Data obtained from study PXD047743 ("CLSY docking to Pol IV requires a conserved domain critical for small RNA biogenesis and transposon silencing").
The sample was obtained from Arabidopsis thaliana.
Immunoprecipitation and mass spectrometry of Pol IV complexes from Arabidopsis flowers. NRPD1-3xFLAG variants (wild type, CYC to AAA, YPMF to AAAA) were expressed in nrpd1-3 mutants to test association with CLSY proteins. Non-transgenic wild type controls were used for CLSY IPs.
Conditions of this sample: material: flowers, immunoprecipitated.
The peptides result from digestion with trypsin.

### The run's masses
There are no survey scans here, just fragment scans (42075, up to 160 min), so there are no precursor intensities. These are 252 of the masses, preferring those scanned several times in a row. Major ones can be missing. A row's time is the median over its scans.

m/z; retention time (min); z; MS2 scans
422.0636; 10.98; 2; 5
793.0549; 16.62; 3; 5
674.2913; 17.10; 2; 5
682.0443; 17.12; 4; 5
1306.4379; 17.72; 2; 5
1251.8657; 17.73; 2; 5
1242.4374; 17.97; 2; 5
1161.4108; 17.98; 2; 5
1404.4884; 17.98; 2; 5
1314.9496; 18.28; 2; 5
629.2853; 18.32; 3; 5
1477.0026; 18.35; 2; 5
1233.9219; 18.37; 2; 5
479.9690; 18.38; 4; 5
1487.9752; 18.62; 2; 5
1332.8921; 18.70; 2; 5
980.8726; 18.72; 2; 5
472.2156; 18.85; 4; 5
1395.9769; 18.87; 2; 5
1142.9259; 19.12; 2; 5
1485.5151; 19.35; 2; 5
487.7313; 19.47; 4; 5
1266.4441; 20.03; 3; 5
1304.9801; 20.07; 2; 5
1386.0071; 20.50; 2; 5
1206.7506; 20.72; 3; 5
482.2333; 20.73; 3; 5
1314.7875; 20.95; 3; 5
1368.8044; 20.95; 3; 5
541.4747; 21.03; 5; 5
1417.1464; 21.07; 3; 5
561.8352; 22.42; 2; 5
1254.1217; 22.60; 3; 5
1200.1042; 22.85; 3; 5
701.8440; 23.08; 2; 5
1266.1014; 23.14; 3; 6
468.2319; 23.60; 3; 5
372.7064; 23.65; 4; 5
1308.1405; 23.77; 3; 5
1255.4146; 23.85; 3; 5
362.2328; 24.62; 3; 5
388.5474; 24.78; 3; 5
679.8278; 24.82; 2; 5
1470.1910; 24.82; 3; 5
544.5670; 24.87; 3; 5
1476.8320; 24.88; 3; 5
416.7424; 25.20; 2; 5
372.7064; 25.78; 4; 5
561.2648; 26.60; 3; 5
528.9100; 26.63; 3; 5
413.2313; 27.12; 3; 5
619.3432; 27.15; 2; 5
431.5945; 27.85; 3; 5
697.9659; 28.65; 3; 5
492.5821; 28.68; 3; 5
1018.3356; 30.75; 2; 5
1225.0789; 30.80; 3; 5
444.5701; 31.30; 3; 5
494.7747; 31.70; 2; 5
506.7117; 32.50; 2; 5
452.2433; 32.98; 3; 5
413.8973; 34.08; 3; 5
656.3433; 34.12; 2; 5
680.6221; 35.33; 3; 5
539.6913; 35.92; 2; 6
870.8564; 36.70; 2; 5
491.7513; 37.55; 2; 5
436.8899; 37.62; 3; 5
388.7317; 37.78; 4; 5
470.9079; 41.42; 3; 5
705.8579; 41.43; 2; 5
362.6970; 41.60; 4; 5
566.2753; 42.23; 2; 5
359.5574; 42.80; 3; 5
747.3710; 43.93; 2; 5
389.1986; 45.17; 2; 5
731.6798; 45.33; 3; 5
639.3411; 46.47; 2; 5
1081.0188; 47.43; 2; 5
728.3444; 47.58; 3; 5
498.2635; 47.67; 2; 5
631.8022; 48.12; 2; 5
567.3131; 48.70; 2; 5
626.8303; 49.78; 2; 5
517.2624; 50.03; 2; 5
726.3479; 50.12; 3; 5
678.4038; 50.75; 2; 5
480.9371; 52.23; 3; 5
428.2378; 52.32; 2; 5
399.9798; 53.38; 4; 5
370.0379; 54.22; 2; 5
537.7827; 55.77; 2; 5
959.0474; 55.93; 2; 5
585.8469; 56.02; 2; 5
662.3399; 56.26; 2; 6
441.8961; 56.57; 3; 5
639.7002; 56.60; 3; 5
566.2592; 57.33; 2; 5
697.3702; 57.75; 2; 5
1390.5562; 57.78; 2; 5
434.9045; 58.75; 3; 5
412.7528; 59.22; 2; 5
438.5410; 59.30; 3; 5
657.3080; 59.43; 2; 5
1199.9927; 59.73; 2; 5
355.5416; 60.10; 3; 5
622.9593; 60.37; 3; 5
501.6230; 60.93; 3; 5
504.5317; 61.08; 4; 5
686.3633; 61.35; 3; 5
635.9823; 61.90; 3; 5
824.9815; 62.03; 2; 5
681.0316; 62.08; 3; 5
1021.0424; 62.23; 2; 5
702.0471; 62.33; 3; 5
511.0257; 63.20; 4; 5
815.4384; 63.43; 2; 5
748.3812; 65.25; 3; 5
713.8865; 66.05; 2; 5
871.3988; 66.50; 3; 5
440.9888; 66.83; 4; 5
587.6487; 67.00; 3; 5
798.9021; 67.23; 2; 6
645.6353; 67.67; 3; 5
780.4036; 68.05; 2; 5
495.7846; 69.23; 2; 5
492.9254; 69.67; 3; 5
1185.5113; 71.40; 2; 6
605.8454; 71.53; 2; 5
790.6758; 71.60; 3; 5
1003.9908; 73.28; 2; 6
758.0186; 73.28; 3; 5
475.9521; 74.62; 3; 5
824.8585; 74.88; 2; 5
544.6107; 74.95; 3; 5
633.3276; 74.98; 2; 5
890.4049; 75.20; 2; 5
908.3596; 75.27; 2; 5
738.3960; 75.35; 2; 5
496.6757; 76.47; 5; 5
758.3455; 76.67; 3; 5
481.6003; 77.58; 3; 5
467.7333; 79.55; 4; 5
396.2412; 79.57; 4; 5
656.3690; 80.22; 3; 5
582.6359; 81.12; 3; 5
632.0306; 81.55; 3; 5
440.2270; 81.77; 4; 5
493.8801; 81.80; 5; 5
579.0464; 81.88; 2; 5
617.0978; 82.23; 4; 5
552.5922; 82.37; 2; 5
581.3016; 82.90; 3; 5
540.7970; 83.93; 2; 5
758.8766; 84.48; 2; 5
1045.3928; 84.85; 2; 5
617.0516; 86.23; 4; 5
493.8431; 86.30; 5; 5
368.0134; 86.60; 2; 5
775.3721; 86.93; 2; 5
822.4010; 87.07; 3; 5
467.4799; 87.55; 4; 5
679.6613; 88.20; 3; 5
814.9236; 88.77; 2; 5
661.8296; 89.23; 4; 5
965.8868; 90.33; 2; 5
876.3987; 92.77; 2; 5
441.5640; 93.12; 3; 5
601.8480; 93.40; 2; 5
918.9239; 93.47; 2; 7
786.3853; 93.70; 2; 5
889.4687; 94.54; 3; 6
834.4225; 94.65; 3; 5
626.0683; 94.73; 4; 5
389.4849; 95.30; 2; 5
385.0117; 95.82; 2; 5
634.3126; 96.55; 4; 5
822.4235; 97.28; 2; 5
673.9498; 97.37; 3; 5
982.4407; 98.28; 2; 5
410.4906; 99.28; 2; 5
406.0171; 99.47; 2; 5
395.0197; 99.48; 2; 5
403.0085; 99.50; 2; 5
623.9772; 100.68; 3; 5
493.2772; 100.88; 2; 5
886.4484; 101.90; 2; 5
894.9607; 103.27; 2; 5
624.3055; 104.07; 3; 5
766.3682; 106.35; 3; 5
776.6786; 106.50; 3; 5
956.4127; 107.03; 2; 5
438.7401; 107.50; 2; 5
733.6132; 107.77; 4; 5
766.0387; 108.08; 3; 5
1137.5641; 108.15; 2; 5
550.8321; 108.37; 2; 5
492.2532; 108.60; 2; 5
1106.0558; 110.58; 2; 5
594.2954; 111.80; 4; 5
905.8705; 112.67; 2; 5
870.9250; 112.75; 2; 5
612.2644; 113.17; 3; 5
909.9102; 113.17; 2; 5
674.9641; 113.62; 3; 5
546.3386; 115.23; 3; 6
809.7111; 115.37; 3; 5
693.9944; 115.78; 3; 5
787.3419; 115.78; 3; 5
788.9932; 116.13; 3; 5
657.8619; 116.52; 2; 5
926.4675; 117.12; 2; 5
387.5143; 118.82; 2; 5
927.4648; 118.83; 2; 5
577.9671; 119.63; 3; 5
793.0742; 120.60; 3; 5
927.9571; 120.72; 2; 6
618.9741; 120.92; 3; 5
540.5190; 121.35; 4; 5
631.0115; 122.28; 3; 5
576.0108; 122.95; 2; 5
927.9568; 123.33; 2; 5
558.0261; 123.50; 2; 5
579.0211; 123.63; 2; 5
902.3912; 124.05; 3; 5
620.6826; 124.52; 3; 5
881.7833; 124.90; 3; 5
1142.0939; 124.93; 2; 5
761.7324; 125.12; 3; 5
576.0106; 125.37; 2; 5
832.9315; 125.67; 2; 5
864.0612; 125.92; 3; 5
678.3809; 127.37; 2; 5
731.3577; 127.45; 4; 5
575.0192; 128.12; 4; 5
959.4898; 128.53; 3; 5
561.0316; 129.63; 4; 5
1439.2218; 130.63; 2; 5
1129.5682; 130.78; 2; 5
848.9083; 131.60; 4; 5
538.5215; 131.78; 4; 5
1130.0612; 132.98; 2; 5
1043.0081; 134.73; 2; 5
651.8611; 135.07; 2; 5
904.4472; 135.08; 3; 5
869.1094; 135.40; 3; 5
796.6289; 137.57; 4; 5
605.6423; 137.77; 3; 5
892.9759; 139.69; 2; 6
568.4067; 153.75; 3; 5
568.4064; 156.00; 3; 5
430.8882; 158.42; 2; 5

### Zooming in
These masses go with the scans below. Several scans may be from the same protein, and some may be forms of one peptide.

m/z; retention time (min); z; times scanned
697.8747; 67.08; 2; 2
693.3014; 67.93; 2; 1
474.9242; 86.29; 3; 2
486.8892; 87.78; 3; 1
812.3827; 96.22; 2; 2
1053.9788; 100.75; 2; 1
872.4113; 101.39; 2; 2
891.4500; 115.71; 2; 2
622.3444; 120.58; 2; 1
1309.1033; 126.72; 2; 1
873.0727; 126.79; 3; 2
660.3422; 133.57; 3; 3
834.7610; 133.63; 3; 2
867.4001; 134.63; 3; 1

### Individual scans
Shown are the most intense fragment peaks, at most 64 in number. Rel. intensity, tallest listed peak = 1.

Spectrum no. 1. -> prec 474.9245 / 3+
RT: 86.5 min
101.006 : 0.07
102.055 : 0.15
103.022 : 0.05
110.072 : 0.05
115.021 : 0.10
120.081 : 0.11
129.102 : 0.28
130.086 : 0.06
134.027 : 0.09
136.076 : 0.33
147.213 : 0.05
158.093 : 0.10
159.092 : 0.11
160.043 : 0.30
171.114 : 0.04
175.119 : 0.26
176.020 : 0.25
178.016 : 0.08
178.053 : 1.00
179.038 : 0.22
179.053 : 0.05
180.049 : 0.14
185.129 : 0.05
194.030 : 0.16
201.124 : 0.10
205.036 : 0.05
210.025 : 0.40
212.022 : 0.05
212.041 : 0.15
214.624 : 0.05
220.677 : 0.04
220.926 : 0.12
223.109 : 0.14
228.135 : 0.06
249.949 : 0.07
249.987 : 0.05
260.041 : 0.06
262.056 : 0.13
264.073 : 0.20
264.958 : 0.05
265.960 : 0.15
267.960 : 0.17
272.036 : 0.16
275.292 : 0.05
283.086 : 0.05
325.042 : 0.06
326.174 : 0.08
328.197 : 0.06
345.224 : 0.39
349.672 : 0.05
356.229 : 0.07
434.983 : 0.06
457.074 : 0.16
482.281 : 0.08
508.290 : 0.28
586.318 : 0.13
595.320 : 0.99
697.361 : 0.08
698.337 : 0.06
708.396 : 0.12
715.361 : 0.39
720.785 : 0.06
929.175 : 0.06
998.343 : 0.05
Matched peaks: 175.119 [y1], 345.224 [y3], 508.290 [y4], 595.320 [y5], 708.396 [y6], 356.229 [b3], 586.318 [b5], 715.361 [b6], 158.093 [y1-NH3], 328.197 [y3-NH3], 698.337 [b6-NH3], 349.672 [b6-NH3^2], 102.055 [imm(E)], 136.076 [imm(Y)]
Match: KNLTEEISYGLR - very strong, 99%
From: DNA-directed RNA polymerase IV subunit 1 (NRPD1, Q9LQ02)

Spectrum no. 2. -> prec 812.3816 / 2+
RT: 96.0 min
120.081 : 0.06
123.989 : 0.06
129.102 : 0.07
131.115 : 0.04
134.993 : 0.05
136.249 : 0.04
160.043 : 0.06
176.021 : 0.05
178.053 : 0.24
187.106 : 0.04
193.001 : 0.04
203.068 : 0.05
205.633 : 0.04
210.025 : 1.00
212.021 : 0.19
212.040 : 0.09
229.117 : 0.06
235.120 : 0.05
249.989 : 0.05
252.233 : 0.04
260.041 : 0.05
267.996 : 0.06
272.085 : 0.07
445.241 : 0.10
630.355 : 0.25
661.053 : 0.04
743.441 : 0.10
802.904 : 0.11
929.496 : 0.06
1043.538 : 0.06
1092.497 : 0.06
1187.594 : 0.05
Matched peaks: 630.355 [y6], 743.441 [y7], 929.496 [y9], 1043.538 [y10], 1187.594 [y12], 203.068 [b2], 272.085 [b3-H2O], 120.081 [imm(F)]
Match: DSSFSGNADLPGTLSR - strong, 90%
From: DNA-directed RNA polymerase IV subunit 1 (NRPD1, Q9LQ02)

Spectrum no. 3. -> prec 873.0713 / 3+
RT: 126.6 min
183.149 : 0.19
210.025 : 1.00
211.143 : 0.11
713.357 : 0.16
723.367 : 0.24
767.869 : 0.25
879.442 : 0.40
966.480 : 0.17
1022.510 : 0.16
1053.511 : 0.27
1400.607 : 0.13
Matched peaks: 879.442 [y7], 966.480 [y8], 1053.511 [y9], 713.357 [b7], 1400.607 [b13-NH3]
Match: QVESTPAPFTQAC(cam)FSSPSQC(cam)FLK - weak, 60%
From: DNA-directed RNA polymerase IV subunit 1 (NRPD1, Q9LQ02), if the peptide is right

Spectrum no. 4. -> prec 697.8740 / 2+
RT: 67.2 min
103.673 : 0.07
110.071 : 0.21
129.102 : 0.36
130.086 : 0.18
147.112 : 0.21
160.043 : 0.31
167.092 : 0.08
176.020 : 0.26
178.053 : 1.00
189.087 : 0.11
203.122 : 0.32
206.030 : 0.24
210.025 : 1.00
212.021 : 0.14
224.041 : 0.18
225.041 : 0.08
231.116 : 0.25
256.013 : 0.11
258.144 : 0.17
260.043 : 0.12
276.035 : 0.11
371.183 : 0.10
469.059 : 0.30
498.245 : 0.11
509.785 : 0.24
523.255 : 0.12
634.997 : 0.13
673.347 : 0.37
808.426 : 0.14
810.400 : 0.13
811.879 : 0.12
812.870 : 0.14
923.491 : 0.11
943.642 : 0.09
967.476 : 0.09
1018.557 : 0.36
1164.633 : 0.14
Matched peaks: 147.112 [y1], 673.347 [y6], 810.400 [y7], 923.491 [y8], 1164.633 [y10], 231.116 [b2], 129.102 [y1-H2O], 130.086 [y1-NH3], 258.144 [y2-H2O], 203.122 [a2], 110.071 [imm(H)]
Match: MVLQLHPNSVEK - strong, 90%
From: DNA-directed RNA polymerase IV subunit 1 (NRPD1, Q9LQ02)

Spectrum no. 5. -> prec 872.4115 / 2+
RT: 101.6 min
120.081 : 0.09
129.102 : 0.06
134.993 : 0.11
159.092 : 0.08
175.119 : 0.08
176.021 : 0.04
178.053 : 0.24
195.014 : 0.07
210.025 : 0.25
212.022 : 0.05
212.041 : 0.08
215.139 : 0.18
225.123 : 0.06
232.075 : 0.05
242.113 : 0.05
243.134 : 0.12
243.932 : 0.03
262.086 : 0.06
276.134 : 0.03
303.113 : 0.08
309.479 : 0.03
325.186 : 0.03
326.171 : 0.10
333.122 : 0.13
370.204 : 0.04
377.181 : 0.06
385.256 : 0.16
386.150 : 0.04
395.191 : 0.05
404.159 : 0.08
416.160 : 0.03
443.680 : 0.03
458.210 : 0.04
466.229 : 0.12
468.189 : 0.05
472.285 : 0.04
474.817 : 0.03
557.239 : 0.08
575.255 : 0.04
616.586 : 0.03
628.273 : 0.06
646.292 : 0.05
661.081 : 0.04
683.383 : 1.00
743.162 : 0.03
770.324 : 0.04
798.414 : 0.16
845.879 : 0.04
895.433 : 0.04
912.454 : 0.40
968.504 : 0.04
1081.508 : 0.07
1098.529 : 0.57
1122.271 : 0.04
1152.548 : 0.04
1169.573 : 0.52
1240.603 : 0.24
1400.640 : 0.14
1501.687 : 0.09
Matched peaks: 175.119 [y1], 385.256 [y3], 472.285 [y4], 683.383 [y6], 798.414 [y7], 912.454 [y8], 1098.529 [y9], 1169.573 [y10], 1240.603 [y11], 1400.640 [y12], 1501.687 [y13], 243.134 [b2], 575.255 [b5], 646.292 [b6], 895.433 [y8-NH3], 1081.508 [y9-NH3], 1152.548 [y10-NH3], 225.123 [b2-H2O], 326.171 [b3-H2O], 557.239 [b5-H2O], 628.273 [b6-H2O], 215.139 [a2], 232.075 [int. C(cam)A], 262.086 [int. TC(cam)], 303.113 [int. C(cam)AA], 333.122 [int. TC(cam)A], 404.159 [int. TC(cam)AA], 416.160 [int. WND], 159.092 [imm(W)]
Match: ELTC(cam)AAWNDPNSPLR - very strong, 99%
From: DNA-directed RNA polymerase IV subunit 1 (NRPD1, Q9LQ02)

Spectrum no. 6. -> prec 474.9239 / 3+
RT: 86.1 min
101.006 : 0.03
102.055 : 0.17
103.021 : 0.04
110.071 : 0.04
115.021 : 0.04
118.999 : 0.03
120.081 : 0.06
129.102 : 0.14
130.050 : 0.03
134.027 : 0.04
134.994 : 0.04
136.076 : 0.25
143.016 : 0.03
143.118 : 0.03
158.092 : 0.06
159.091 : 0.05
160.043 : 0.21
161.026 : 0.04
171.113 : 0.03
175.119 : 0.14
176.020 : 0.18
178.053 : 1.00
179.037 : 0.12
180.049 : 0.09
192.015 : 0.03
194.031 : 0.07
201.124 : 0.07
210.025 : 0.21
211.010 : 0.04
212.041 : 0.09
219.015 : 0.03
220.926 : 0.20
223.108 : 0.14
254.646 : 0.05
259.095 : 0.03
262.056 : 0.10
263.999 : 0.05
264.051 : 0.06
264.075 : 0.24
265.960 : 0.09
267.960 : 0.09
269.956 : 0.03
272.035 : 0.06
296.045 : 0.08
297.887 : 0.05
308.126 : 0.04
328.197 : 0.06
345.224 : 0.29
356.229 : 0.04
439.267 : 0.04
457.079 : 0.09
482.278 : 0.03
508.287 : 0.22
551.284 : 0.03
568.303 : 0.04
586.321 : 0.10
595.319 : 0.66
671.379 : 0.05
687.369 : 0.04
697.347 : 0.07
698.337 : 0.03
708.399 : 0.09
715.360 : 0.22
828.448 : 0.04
The same precursor as scan 1 and at about the same time. Recurring here: scan 1's b3, b5, b6, y1, y3, y4, y5 and y6.
Matched peaks: 175.119 [y1], 345.224 [y3], 508.287 [y4], 254.646 [y4^2], 595.319 [y5], 708.399 [y6], 356.229 [b3], 586.321 [b5], 715.360 [b6], 828.448 [b7], 158.092 [y1-NH3], 328.197 [y3-NH3], 439.267 [b4-H2O], 568.303 [b5-H2O], 697.347 [b6-H2O], 698.337 [b6-NH3], 687.369 [a6], 308.126 [int. SYG], 102.055 [imm(E)], 136.076 [imm(Y)]
Match: KNLTEEISYGLR - very strong, 99%
From: DNA-directed RNA polymerase IV subunit 1 (NRPD1, Q9LQ02)

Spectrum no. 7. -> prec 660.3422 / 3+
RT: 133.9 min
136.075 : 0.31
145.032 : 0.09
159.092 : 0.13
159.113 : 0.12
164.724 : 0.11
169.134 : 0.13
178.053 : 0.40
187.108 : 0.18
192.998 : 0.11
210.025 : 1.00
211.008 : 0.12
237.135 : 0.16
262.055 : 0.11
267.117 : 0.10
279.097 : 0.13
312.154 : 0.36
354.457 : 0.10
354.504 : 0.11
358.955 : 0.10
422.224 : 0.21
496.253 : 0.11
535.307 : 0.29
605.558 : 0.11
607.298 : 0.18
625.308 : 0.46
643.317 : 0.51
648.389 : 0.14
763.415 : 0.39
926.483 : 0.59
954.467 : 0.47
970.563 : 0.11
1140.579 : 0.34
Matched peaks: 422.224 [y4], 535.307 [y5], 648.389 [y6], 763.415 [y7], 926.483 [y8], 1140.579 [y10], 237.135 [b2], 643.317 [b6], 954.467 [b9], 159.092 [y3-H2O^2], 625.308 [b6-H2O], 279.097 [int. YD], 312.154 [int. PVD], 136.075 [imm(Y)]
Match: VHGFTTPVDVYDLLSSTK - very strong, 99%
From: DNA-directed RNA polymerase IV subunit 1 (NRPD1, Q9LQ02)

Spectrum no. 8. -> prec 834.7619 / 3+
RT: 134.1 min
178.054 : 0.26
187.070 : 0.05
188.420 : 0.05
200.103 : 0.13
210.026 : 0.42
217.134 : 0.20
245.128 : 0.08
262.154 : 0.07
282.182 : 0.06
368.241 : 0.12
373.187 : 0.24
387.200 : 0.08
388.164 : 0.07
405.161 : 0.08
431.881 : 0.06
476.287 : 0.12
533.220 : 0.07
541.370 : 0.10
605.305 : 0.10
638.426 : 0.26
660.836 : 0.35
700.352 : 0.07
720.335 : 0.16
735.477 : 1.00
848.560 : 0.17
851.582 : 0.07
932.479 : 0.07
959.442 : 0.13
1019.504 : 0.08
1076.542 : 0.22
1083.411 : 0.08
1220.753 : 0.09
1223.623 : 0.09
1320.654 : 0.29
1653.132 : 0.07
Matched peaks: 541.370 [y5], 638.426 [y6], 735.477 [y7], 368.241 [y7^2], 848.560 [y8], 1220.753 [y11], 200.103 [b2], 700.352 [b6], 959.442 [b8], 282.182 [int. PAI], 373.187 [int. LQM], 388.164 [int. QMQ], 405.161 [int. C(cam)PF], 476.287 [int. PPPAI], 533.220 [int. C(cam)PFQ]
Match: AQMQQLQMYC(cam)PFQLPPPAIIK - strong, 90%
From: DNA-directed RNA polymerase IV subunit 1 (NRPD1, Q9LQ02)
Likely also present: EGYPFGSLVDFAPDR (2+, m/z 835.40): 187.070 [b2], 387.200 [y3], 605.305 [y5], 720.335 [y6], 932.479 [y8], 1076.542 [y10], 1320.654 [y12]

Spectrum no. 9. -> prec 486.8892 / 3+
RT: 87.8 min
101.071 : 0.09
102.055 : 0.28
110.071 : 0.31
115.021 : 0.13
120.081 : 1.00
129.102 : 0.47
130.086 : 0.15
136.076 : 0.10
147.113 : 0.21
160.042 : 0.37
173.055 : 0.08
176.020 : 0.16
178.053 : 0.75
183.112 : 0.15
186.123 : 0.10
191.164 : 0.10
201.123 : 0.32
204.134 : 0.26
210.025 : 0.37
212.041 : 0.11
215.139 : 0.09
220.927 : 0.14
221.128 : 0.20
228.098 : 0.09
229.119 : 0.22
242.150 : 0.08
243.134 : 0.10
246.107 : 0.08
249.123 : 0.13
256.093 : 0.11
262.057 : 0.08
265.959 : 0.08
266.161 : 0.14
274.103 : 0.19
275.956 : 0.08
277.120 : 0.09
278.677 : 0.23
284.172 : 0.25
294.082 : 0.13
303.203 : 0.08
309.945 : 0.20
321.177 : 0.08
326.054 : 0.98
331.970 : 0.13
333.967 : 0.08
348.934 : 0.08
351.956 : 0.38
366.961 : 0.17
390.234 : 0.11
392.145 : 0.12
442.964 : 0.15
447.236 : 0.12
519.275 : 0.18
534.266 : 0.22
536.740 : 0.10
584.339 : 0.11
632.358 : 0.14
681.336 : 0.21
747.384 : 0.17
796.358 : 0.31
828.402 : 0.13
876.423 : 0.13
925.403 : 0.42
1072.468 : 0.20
Matched peaks: 147.113 [y1], 284.172 [y2], 447.236 [y3], 681.336 [y5], 796.358 [y6], 1072.468 [y8], 536.740 [y8^2], 229.119 [b2], 925.403 [b8], 129.102 [y1-H2O], 130.086 [y1-NH3], 266.161 [y2-H2O], 201.123 [a2], 256.093 [int. DGT-H2O], 274.103 [int. DGT], 392.145 [int. FED], 102.055 [imm(E)], 110.071 [imm(H)], 120.081 [imm(F)], 136.076 [imm(Y)]
Match: IDGTFEDFSYHK - very strong, 99%
From: DNA-directed RNA polymerase IV subunit 1 (NRPD1, Q9LQ02)
Likely also present: LGKDAVEDLESVGK (3+, m/z 487.26): 204.134 [y2], 303.203 [y3], 390.234 [y4], 519.275 [y5], 584.339 [b6], 632.358 [y6]

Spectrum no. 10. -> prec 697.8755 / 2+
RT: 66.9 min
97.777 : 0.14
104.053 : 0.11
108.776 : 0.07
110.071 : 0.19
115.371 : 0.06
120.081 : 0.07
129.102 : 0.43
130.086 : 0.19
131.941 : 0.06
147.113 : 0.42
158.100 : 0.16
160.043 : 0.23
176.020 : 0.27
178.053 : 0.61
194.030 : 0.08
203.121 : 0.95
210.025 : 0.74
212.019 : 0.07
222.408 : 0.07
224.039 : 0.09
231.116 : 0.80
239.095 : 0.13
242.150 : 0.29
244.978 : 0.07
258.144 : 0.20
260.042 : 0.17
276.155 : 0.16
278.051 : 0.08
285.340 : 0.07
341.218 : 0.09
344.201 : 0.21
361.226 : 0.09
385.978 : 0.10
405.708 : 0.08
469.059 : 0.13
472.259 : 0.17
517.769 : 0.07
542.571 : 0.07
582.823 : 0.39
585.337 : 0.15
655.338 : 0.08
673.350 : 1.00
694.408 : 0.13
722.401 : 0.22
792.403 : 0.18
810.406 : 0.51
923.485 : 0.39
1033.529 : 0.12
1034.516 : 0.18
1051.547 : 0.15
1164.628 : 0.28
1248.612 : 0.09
The same precursor as scan 4 and at about the same time. The peaks in common include that scan's b2, y1, y6, y7, y8 and y10.
Matched peaks: 147.113 [y1], 276.155 [y2], 673.350 [y6], 810.406 [y7], 405.708 [y7^2], 923.485 [y8], 1051.547 [y9], 1164.628 [y10], 582.823 [y10^2], 231.116 [b2], 344.201 [b3], 472.259 [b4], 585.337 [b5], 722.401 [b6], 129.102 [y1-H2O], 130.086 [y1-NH3], 258.144 [y2-H2O], 655.338 [y6-H2O], 792.403 [y7-H2O], 1033.529 [y9-H2O], 1034.516 [y9-NH3], 517.769 [y9-NH3^2], 203.121 [a2], 694.408 [a6], 242.150 [int. LQ], 341.218 [int. VLQ], 104.053 [imm(M)], 110.071 [imm(H)]
Match: MVLQLHPNSVEK - very strong, 99%
From: DNA-directed RNA polymerase IV subunit 1 (NRPD1, Q9LQ02)

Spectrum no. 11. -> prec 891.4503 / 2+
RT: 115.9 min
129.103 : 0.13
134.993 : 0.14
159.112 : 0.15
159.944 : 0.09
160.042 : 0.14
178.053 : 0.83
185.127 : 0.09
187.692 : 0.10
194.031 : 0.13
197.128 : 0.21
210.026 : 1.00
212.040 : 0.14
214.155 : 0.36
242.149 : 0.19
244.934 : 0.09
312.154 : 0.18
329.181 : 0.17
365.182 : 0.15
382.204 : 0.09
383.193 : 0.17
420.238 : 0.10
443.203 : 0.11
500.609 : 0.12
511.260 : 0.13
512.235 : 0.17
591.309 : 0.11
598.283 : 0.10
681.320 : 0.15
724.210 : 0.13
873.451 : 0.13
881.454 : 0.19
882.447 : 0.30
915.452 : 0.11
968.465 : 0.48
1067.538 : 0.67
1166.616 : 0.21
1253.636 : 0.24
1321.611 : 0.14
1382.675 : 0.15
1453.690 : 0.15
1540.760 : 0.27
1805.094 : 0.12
Matched peaks: 681.320 [y5], 968.465 [y8], 1067.538 [y9], 1166.616 [y10], 1253.636 [y11], 1382.675 [y12], 1540.760 [y14], 242.149 [b2], 329.181 [b3], 129.103 [y1-H2O], 312.154 [b3-NH3], 382.204 [b4-H2O], 383.193 [b4-NH3], 512.235 [b5-NH3], 598.283 [b6-H2O], 214.155 [a2], 882.447 [prec-H2O^2]
Match: QLSAESVVSSLNEQYK - very strong, 99%
From: DNA-directed RNA polymerase IV subunit 1 (NRPD1, Q9LQ02)

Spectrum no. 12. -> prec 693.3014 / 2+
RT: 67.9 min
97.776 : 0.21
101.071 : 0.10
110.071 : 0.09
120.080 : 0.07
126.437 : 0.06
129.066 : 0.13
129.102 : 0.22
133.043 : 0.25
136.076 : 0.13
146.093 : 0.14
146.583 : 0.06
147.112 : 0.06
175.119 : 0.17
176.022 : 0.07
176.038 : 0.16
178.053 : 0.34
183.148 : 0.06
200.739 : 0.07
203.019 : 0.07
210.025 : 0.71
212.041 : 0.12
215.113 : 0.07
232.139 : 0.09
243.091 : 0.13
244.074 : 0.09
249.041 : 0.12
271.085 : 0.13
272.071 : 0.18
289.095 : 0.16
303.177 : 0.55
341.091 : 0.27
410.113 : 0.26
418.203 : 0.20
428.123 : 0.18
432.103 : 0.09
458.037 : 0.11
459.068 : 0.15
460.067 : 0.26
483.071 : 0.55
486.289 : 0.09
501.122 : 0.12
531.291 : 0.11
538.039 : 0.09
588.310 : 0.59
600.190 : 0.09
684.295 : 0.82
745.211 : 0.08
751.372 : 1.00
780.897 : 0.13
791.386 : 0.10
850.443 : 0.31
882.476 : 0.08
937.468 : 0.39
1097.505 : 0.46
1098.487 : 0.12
Matched peaks: 175.119 [y1], 232.139 [y2], 303.177 [y3], 418.203 [y4], 531.291 [y5], 588.310 [y6], 751.372 [y7], 850.443 [y8], 937.468 [y9], 1097.505 [y10], 289.095 [b2], 215.113 [y2-NH3], 271.085 [b2-H2O], 272.071 [b2-NH3], 432.103 [b3-NH3], 101.071 [a1], 684.295 [prec-H2O^2], 129.066 [int. AG], 133.043 [imm(C(cam))], 136.076 [imm(Y)]
Match: QC(cam)C(cam)SVYGIDAGR - very strong, 99%
From: DNA-directed RNA polymerase IV subunit 1 (NRPD1, Q9LQ02)

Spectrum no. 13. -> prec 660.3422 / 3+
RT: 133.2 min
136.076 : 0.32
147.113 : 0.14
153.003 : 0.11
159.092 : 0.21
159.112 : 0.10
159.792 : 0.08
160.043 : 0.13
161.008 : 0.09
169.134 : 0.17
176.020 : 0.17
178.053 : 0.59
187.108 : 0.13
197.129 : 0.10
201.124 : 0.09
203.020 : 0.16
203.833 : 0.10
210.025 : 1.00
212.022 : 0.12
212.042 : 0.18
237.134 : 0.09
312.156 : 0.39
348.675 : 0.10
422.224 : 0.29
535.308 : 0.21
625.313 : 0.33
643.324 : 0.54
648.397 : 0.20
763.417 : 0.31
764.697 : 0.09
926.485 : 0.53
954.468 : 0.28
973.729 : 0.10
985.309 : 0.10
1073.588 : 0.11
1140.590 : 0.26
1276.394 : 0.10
Same precursor as scan 7. Recurring here: scan 7's b6, b9, y4, y5, y6, y7, y8 and y10.
Matched peaks: 147.113 [y1], 422.224 [y4], 535.308 [y5], 648.397 [y6], 763.417 [y7], 926.485 [y8], 1140.590 [y10], 237.134 [b2], 643.324 [b6], 954.468 [b9], 159.092 [y3-H2O^2], 625.313 [b6-H2O], 169.134 [int. PV-CO], 197.129 [int. PV], 201.124 [int. LS], 312.156 [int. PVD], 136.076 [imm(Y)]
Match: VHGFTTPVDVYDLLSSTK - very strong, 99%
From: DNA-directed RNA polymerase IV subunit 1 (NRPD1, Q9LQ02)

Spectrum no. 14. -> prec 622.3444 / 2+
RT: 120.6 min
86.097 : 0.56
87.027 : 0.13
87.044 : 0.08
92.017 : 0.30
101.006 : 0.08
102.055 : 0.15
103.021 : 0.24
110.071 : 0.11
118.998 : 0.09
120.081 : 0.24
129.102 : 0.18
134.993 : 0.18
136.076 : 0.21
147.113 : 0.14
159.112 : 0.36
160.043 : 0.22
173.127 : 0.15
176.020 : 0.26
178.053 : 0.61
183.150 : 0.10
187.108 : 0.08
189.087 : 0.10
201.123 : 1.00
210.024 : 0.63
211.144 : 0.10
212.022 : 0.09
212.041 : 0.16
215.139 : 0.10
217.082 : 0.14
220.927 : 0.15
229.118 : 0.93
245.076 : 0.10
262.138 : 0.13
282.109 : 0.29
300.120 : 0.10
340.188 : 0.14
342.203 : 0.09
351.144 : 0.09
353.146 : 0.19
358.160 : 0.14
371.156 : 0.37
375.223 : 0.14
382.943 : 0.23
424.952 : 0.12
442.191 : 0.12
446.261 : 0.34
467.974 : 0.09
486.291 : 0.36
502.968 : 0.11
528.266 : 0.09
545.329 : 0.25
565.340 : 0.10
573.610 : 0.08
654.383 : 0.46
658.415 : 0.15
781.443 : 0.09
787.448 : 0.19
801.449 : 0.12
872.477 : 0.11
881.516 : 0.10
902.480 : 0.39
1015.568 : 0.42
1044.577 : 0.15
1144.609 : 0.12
Matched peaks: 147.113 [y1], 262.138 [y2], 375.223 [y3], 446.261 [y4], 545.329 [y5], 658.415 [y6], 787.448 [y7], 902.480 [y8], 1015.568 [y9], 1144.609 [y10], 229.118 [b2], 342.203 [b3], 129.102 [y1-H2O], 201.123 [a2], 358.160 [int. ELD], 86.097 [imm(L/I)], 102.055 [imm(E)]
Match: VELDELVALDK - very strong, 99%
From: DNA-directed RNA polymerase IV subunit 1 (NRPD1, Q9LQ02)

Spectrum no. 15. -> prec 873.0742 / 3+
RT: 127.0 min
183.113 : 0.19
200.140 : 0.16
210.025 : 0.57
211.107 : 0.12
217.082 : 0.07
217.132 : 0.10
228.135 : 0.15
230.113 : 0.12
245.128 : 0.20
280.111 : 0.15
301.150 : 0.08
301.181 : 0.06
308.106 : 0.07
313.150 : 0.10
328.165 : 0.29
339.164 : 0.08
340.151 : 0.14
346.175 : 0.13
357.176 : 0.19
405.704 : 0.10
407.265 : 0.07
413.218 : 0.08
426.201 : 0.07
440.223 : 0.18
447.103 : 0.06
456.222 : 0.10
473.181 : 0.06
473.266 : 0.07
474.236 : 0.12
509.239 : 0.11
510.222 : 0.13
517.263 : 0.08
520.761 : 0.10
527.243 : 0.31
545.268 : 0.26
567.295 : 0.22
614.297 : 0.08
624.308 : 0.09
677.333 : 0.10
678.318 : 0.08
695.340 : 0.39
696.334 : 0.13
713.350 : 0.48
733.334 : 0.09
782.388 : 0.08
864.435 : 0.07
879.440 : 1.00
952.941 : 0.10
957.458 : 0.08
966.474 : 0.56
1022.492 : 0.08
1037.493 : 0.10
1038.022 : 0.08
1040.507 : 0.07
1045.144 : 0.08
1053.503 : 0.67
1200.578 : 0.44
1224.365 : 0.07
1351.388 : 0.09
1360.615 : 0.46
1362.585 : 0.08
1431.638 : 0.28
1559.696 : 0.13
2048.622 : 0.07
Matched peaks: 407.265 [y3], 567.295 [y4], 782.388 [y6], 879.440 [y7], 440.223 [y7^2], 966.474 [y8], 1053.503 [y9], 1200.578 [y10], 1360.615 [y11], 1431.638 [y12], 1559.696 [y13], 952.941 [y16^2], 228.135 [b2], 357.176 [b3], 713.350 [b7], 957.458 [b9], 211.107 [b2-NH3], 339.164 [b3-H2O], 340.151 [b3-NH3], 426.201 [b4-H2O], 527.243 [b5-H2O], 695.340 [b7-H2O], 1040.507 [b10-H2O], 200.140 [a2], 217.082 [int. ES], 217.132 [int. PF-CO], 230.113 [int. TQ], 245.128 [int. PF], 280.111 [int. C(cam)F-CO], 301.150 [int. TQA], 308.106 [int. C(cam)F], 313.150 [int. PSQ], 328.165 [int. PFT-H2O], 346.175 [int. PFT], 413.218 [int. PAPF], 473.181 [int. PSQC(cam)], 474.236 [int. PFTQ], 545.268 [int. PFTQA], 733.334 [int. PSQC(cam)FL]
Match: QVESTPAPFTQAC(cam)FSSPSQC(cam)FLK - very strong, 99%
From: DNA-directed RNA polymerase IV subunit 1 (NRPD1, Q9LQ02)

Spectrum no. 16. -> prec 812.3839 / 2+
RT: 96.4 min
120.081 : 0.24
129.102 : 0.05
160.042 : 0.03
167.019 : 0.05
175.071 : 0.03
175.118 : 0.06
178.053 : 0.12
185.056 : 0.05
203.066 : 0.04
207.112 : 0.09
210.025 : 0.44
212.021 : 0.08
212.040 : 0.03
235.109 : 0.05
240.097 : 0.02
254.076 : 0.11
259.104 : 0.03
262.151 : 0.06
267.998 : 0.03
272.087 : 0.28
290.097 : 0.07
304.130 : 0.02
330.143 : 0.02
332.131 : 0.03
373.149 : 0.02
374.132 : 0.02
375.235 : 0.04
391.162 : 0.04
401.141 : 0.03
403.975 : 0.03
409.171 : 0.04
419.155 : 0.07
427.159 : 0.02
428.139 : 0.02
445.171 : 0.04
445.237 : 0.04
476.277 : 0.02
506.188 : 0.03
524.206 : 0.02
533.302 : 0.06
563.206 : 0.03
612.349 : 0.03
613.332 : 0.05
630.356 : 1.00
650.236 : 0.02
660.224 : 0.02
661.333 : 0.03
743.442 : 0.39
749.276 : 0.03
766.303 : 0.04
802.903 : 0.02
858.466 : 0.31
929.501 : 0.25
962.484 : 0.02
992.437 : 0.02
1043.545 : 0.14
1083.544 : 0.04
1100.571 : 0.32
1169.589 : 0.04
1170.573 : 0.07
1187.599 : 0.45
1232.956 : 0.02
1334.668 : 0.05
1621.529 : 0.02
Same precursor as scan 2 and at about the same time. Shared peaks include that scan's b2, y6, y7, y9, y10 and y12.
Matched peaks: 175.118 [y1], 262.151 [y2], 375.235 [y3], 476.277 [y4], 533.302 [y5], 630.356 [y6], 743.442 [y7], 858.466 [y8], 929.501 [y9], 1043.545 [y10], 1100.571 [y11], 1187.599 [y12], 1334.668 [y13], 203.066 [b2], 290.097 [b3], 766.303 [b8], 612.349 [y6-H2O], 613.332 [y6-NH3], 1083.544 [y11-NH3], 1169.589 [y12-H2O], 1170.573 [y12-NH3], 185.056 [b2-H2O], 272.087 [b3-H2O], 419.155 [b4-H2O], 506.188 [b5-H2O], 563.206 [b6-H2O], 749.276 [b8-NH3], 175.071 [a2], 207.112 [int. SF-CO], 235.109 [int. SF], 259.104 [int. SGN], 330.143 [int. SGNA], 409.171 [int. SSFS], 120.081 [imm(F)]
Match: DSSFSGNADLPGTLSR - very strong, 99%
From: DNA-directed RNA polymerase IV subunit 1 (NRPD1, Q9LQ02)

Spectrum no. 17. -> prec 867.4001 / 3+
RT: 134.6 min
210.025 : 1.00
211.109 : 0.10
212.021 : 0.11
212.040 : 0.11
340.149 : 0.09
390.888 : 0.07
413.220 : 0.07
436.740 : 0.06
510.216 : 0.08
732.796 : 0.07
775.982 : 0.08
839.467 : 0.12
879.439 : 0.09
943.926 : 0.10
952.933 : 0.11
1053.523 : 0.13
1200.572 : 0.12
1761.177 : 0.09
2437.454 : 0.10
Relative to scan 15, the neutral mass is about 17.02 Da lighter. Shared peaks include scan 15's y7, y9, y10 and y16^2. Shifted by that mass: that scan's b2 to 211.109, b3 to 340.149.
Matched peaks: 879.439 [y7], 1053.523 [y9], 1200.572 [y10], 952.933 [y16^2], 211.109 [b2], 340.149 [b3], 943.926 [y16-H2O^2], 510.216 [b5-H2O], 413.220 [int. PAPF]
Match: (pyro)-QVESTPAPFTQAC(cam)FSSPSQC(cam)FLK - strong, 90%
From: DNA-directed RNA polymerase IV subunit 1 (NRPD1, Q9LQ02)

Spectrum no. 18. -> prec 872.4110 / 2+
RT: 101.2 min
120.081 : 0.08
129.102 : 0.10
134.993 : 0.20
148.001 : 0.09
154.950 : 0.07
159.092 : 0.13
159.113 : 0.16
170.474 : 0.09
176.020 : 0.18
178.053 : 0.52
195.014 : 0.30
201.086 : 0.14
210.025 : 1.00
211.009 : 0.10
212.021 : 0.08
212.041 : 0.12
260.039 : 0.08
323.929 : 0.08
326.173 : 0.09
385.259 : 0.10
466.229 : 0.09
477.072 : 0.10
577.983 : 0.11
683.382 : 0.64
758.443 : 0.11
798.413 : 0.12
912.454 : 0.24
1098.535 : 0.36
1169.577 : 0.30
The same precursor as scan 5 and at about the same time. Recurring here: scan 5's y3, y6, y7, y8, y9 and y10.
Matched peaks: 385.259 [y3], 683.382 [y6], 798.413 [y7], 912.454 [y8], 1098.535 [y9], 1169.577 [y10], 326.173 [b3-H2O], 159.092 [imm(W)]
Match: ELTC(cam)AAWNDPNSPLR - strong, 90%
From: DNA-directed RNA polymerase IV subunit 1 (NRPD1, Q9LQ02)

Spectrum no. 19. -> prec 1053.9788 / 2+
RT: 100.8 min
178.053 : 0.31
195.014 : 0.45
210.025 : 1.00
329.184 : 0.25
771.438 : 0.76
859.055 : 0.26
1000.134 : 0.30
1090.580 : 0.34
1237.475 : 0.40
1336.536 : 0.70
Matched peaks: 771.438 [y7], 1090.580 [y10], 1237.475 [b11], 1336.536 [b12], 329.184 [y3-NH3]
Match: GDFDGDC(cam)LHGYVPQSIQAK - weak, 60%
From: DNA-directed RNA polymerase IV subunit 1 (NRPD1, Q9LQ02), if the peptide is right

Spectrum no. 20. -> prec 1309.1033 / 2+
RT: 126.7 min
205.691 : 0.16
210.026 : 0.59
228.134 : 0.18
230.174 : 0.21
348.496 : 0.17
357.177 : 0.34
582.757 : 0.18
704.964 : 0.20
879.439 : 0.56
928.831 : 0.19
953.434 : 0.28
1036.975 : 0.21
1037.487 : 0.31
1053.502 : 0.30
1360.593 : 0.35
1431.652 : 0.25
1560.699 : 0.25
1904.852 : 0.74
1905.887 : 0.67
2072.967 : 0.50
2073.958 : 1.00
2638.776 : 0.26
Same neutral mass as scan 15, in a different charge state and at about the same time. Shared peaks include scan 15's b2, b3, y7, y9, y11 and y12.
Matched peaks: 879.439 [y7], 1053.502 [y9], 1360.593 [y11], 1431.652 [y12], 1904.852 [y16], 2072.967 [y18], 1036.975 [y18^2], 228.134 [b2], 357.177 [b3], 2073.958 [y18 M+1]
Match: QVESTPAPFTQAC(cam)FSSPSQC(cam)FLK - strong, 90%
From: DNA-directed RNA polymerase IV subunit 1 (NRPD1, Q9LQ02)

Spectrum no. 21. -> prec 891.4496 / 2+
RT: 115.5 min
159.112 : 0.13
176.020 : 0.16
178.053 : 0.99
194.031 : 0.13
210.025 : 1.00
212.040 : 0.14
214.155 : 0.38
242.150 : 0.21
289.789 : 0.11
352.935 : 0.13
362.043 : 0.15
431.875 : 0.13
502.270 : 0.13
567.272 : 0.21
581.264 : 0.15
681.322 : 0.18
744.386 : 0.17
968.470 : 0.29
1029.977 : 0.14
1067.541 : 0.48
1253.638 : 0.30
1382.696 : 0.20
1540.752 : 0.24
Same precursor as scan 11 and at about the same time. Recurring here: scan 11's b2, y5, y8, y9, y11 and y14.
Matched peaks: 567.272 [y4], 681.322 [y5], 968.470 [y8], 1067.541 [y9], 1253.638 [y11], 1540.752 [y14], 242.150 [b2], 214.155 [a2]
Match: QLSAESVVSSLNEQYK - strong, 90%
From: DNA-directed RNA polymerase IV subunit 1 (NRPD1, Q9LQ02)

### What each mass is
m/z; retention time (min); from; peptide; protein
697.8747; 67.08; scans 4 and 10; MVLQLHPNSVEK; NRPD1
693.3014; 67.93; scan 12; QC(cam)C(cam)SVYGIDAGR; NRPD1
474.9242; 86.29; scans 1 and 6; KNLTEEISYGLR; NRPD1
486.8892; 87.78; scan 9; IDGTFEDFSYHK; NRPD1
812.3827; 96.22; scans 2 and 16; DSSFSGNADLPGTLSR; NRPD1
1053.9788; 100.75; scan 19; GDFDGDC(cam)LHGYVPQSIQAK (uncertain); NRPD1, if the peptide is right
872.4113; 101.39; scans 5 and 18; ELTC(cam)AAWNDPNSPLR; NRPD1
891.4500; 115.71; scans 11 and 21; QLSAESVVSSLNEQYK; NRPD1
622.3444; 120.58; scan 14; VELDELVALDK; NRPD1
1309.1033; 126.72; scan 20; QVESTPAPFTQAC(cam)FSSPSQC(cam)FLK; NRPD1
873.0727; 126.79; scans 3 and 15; QVESTPAPFTQAC(cam)FSSPSQC(cam)FLK; NRPD1
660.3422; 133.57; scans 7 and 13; VHGFTTPVDVYDLLSSTK; NRPD1
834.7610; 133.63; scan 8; AQMQQLQMYC(cam)PFQLPPPAIIK; NRPD1
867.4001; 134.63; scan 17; (pyro)-QVESTPAPFTQAC(cam)FSSPSQC(cam)FLK; NRPD1

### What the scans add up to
- Scans 1, 2, 4, 5, 6, 7, 8, 9, 10, 11, 12, 13, 14, 15, 16, 17, 18, 20 and 21: 11 peptides of DNA-directed RNA polymerase IV subunit 1 (NRPD1, Q9LQ02). These scans cover residues 465-475, 511-531, 637-648, 763-777, 818-833, 995-1010, 1149-1160, 1209-1231, 1270-1287, 1369-1380 and 1406-1417 of its 1453 residues. Scans 3 and 19 may belong here too.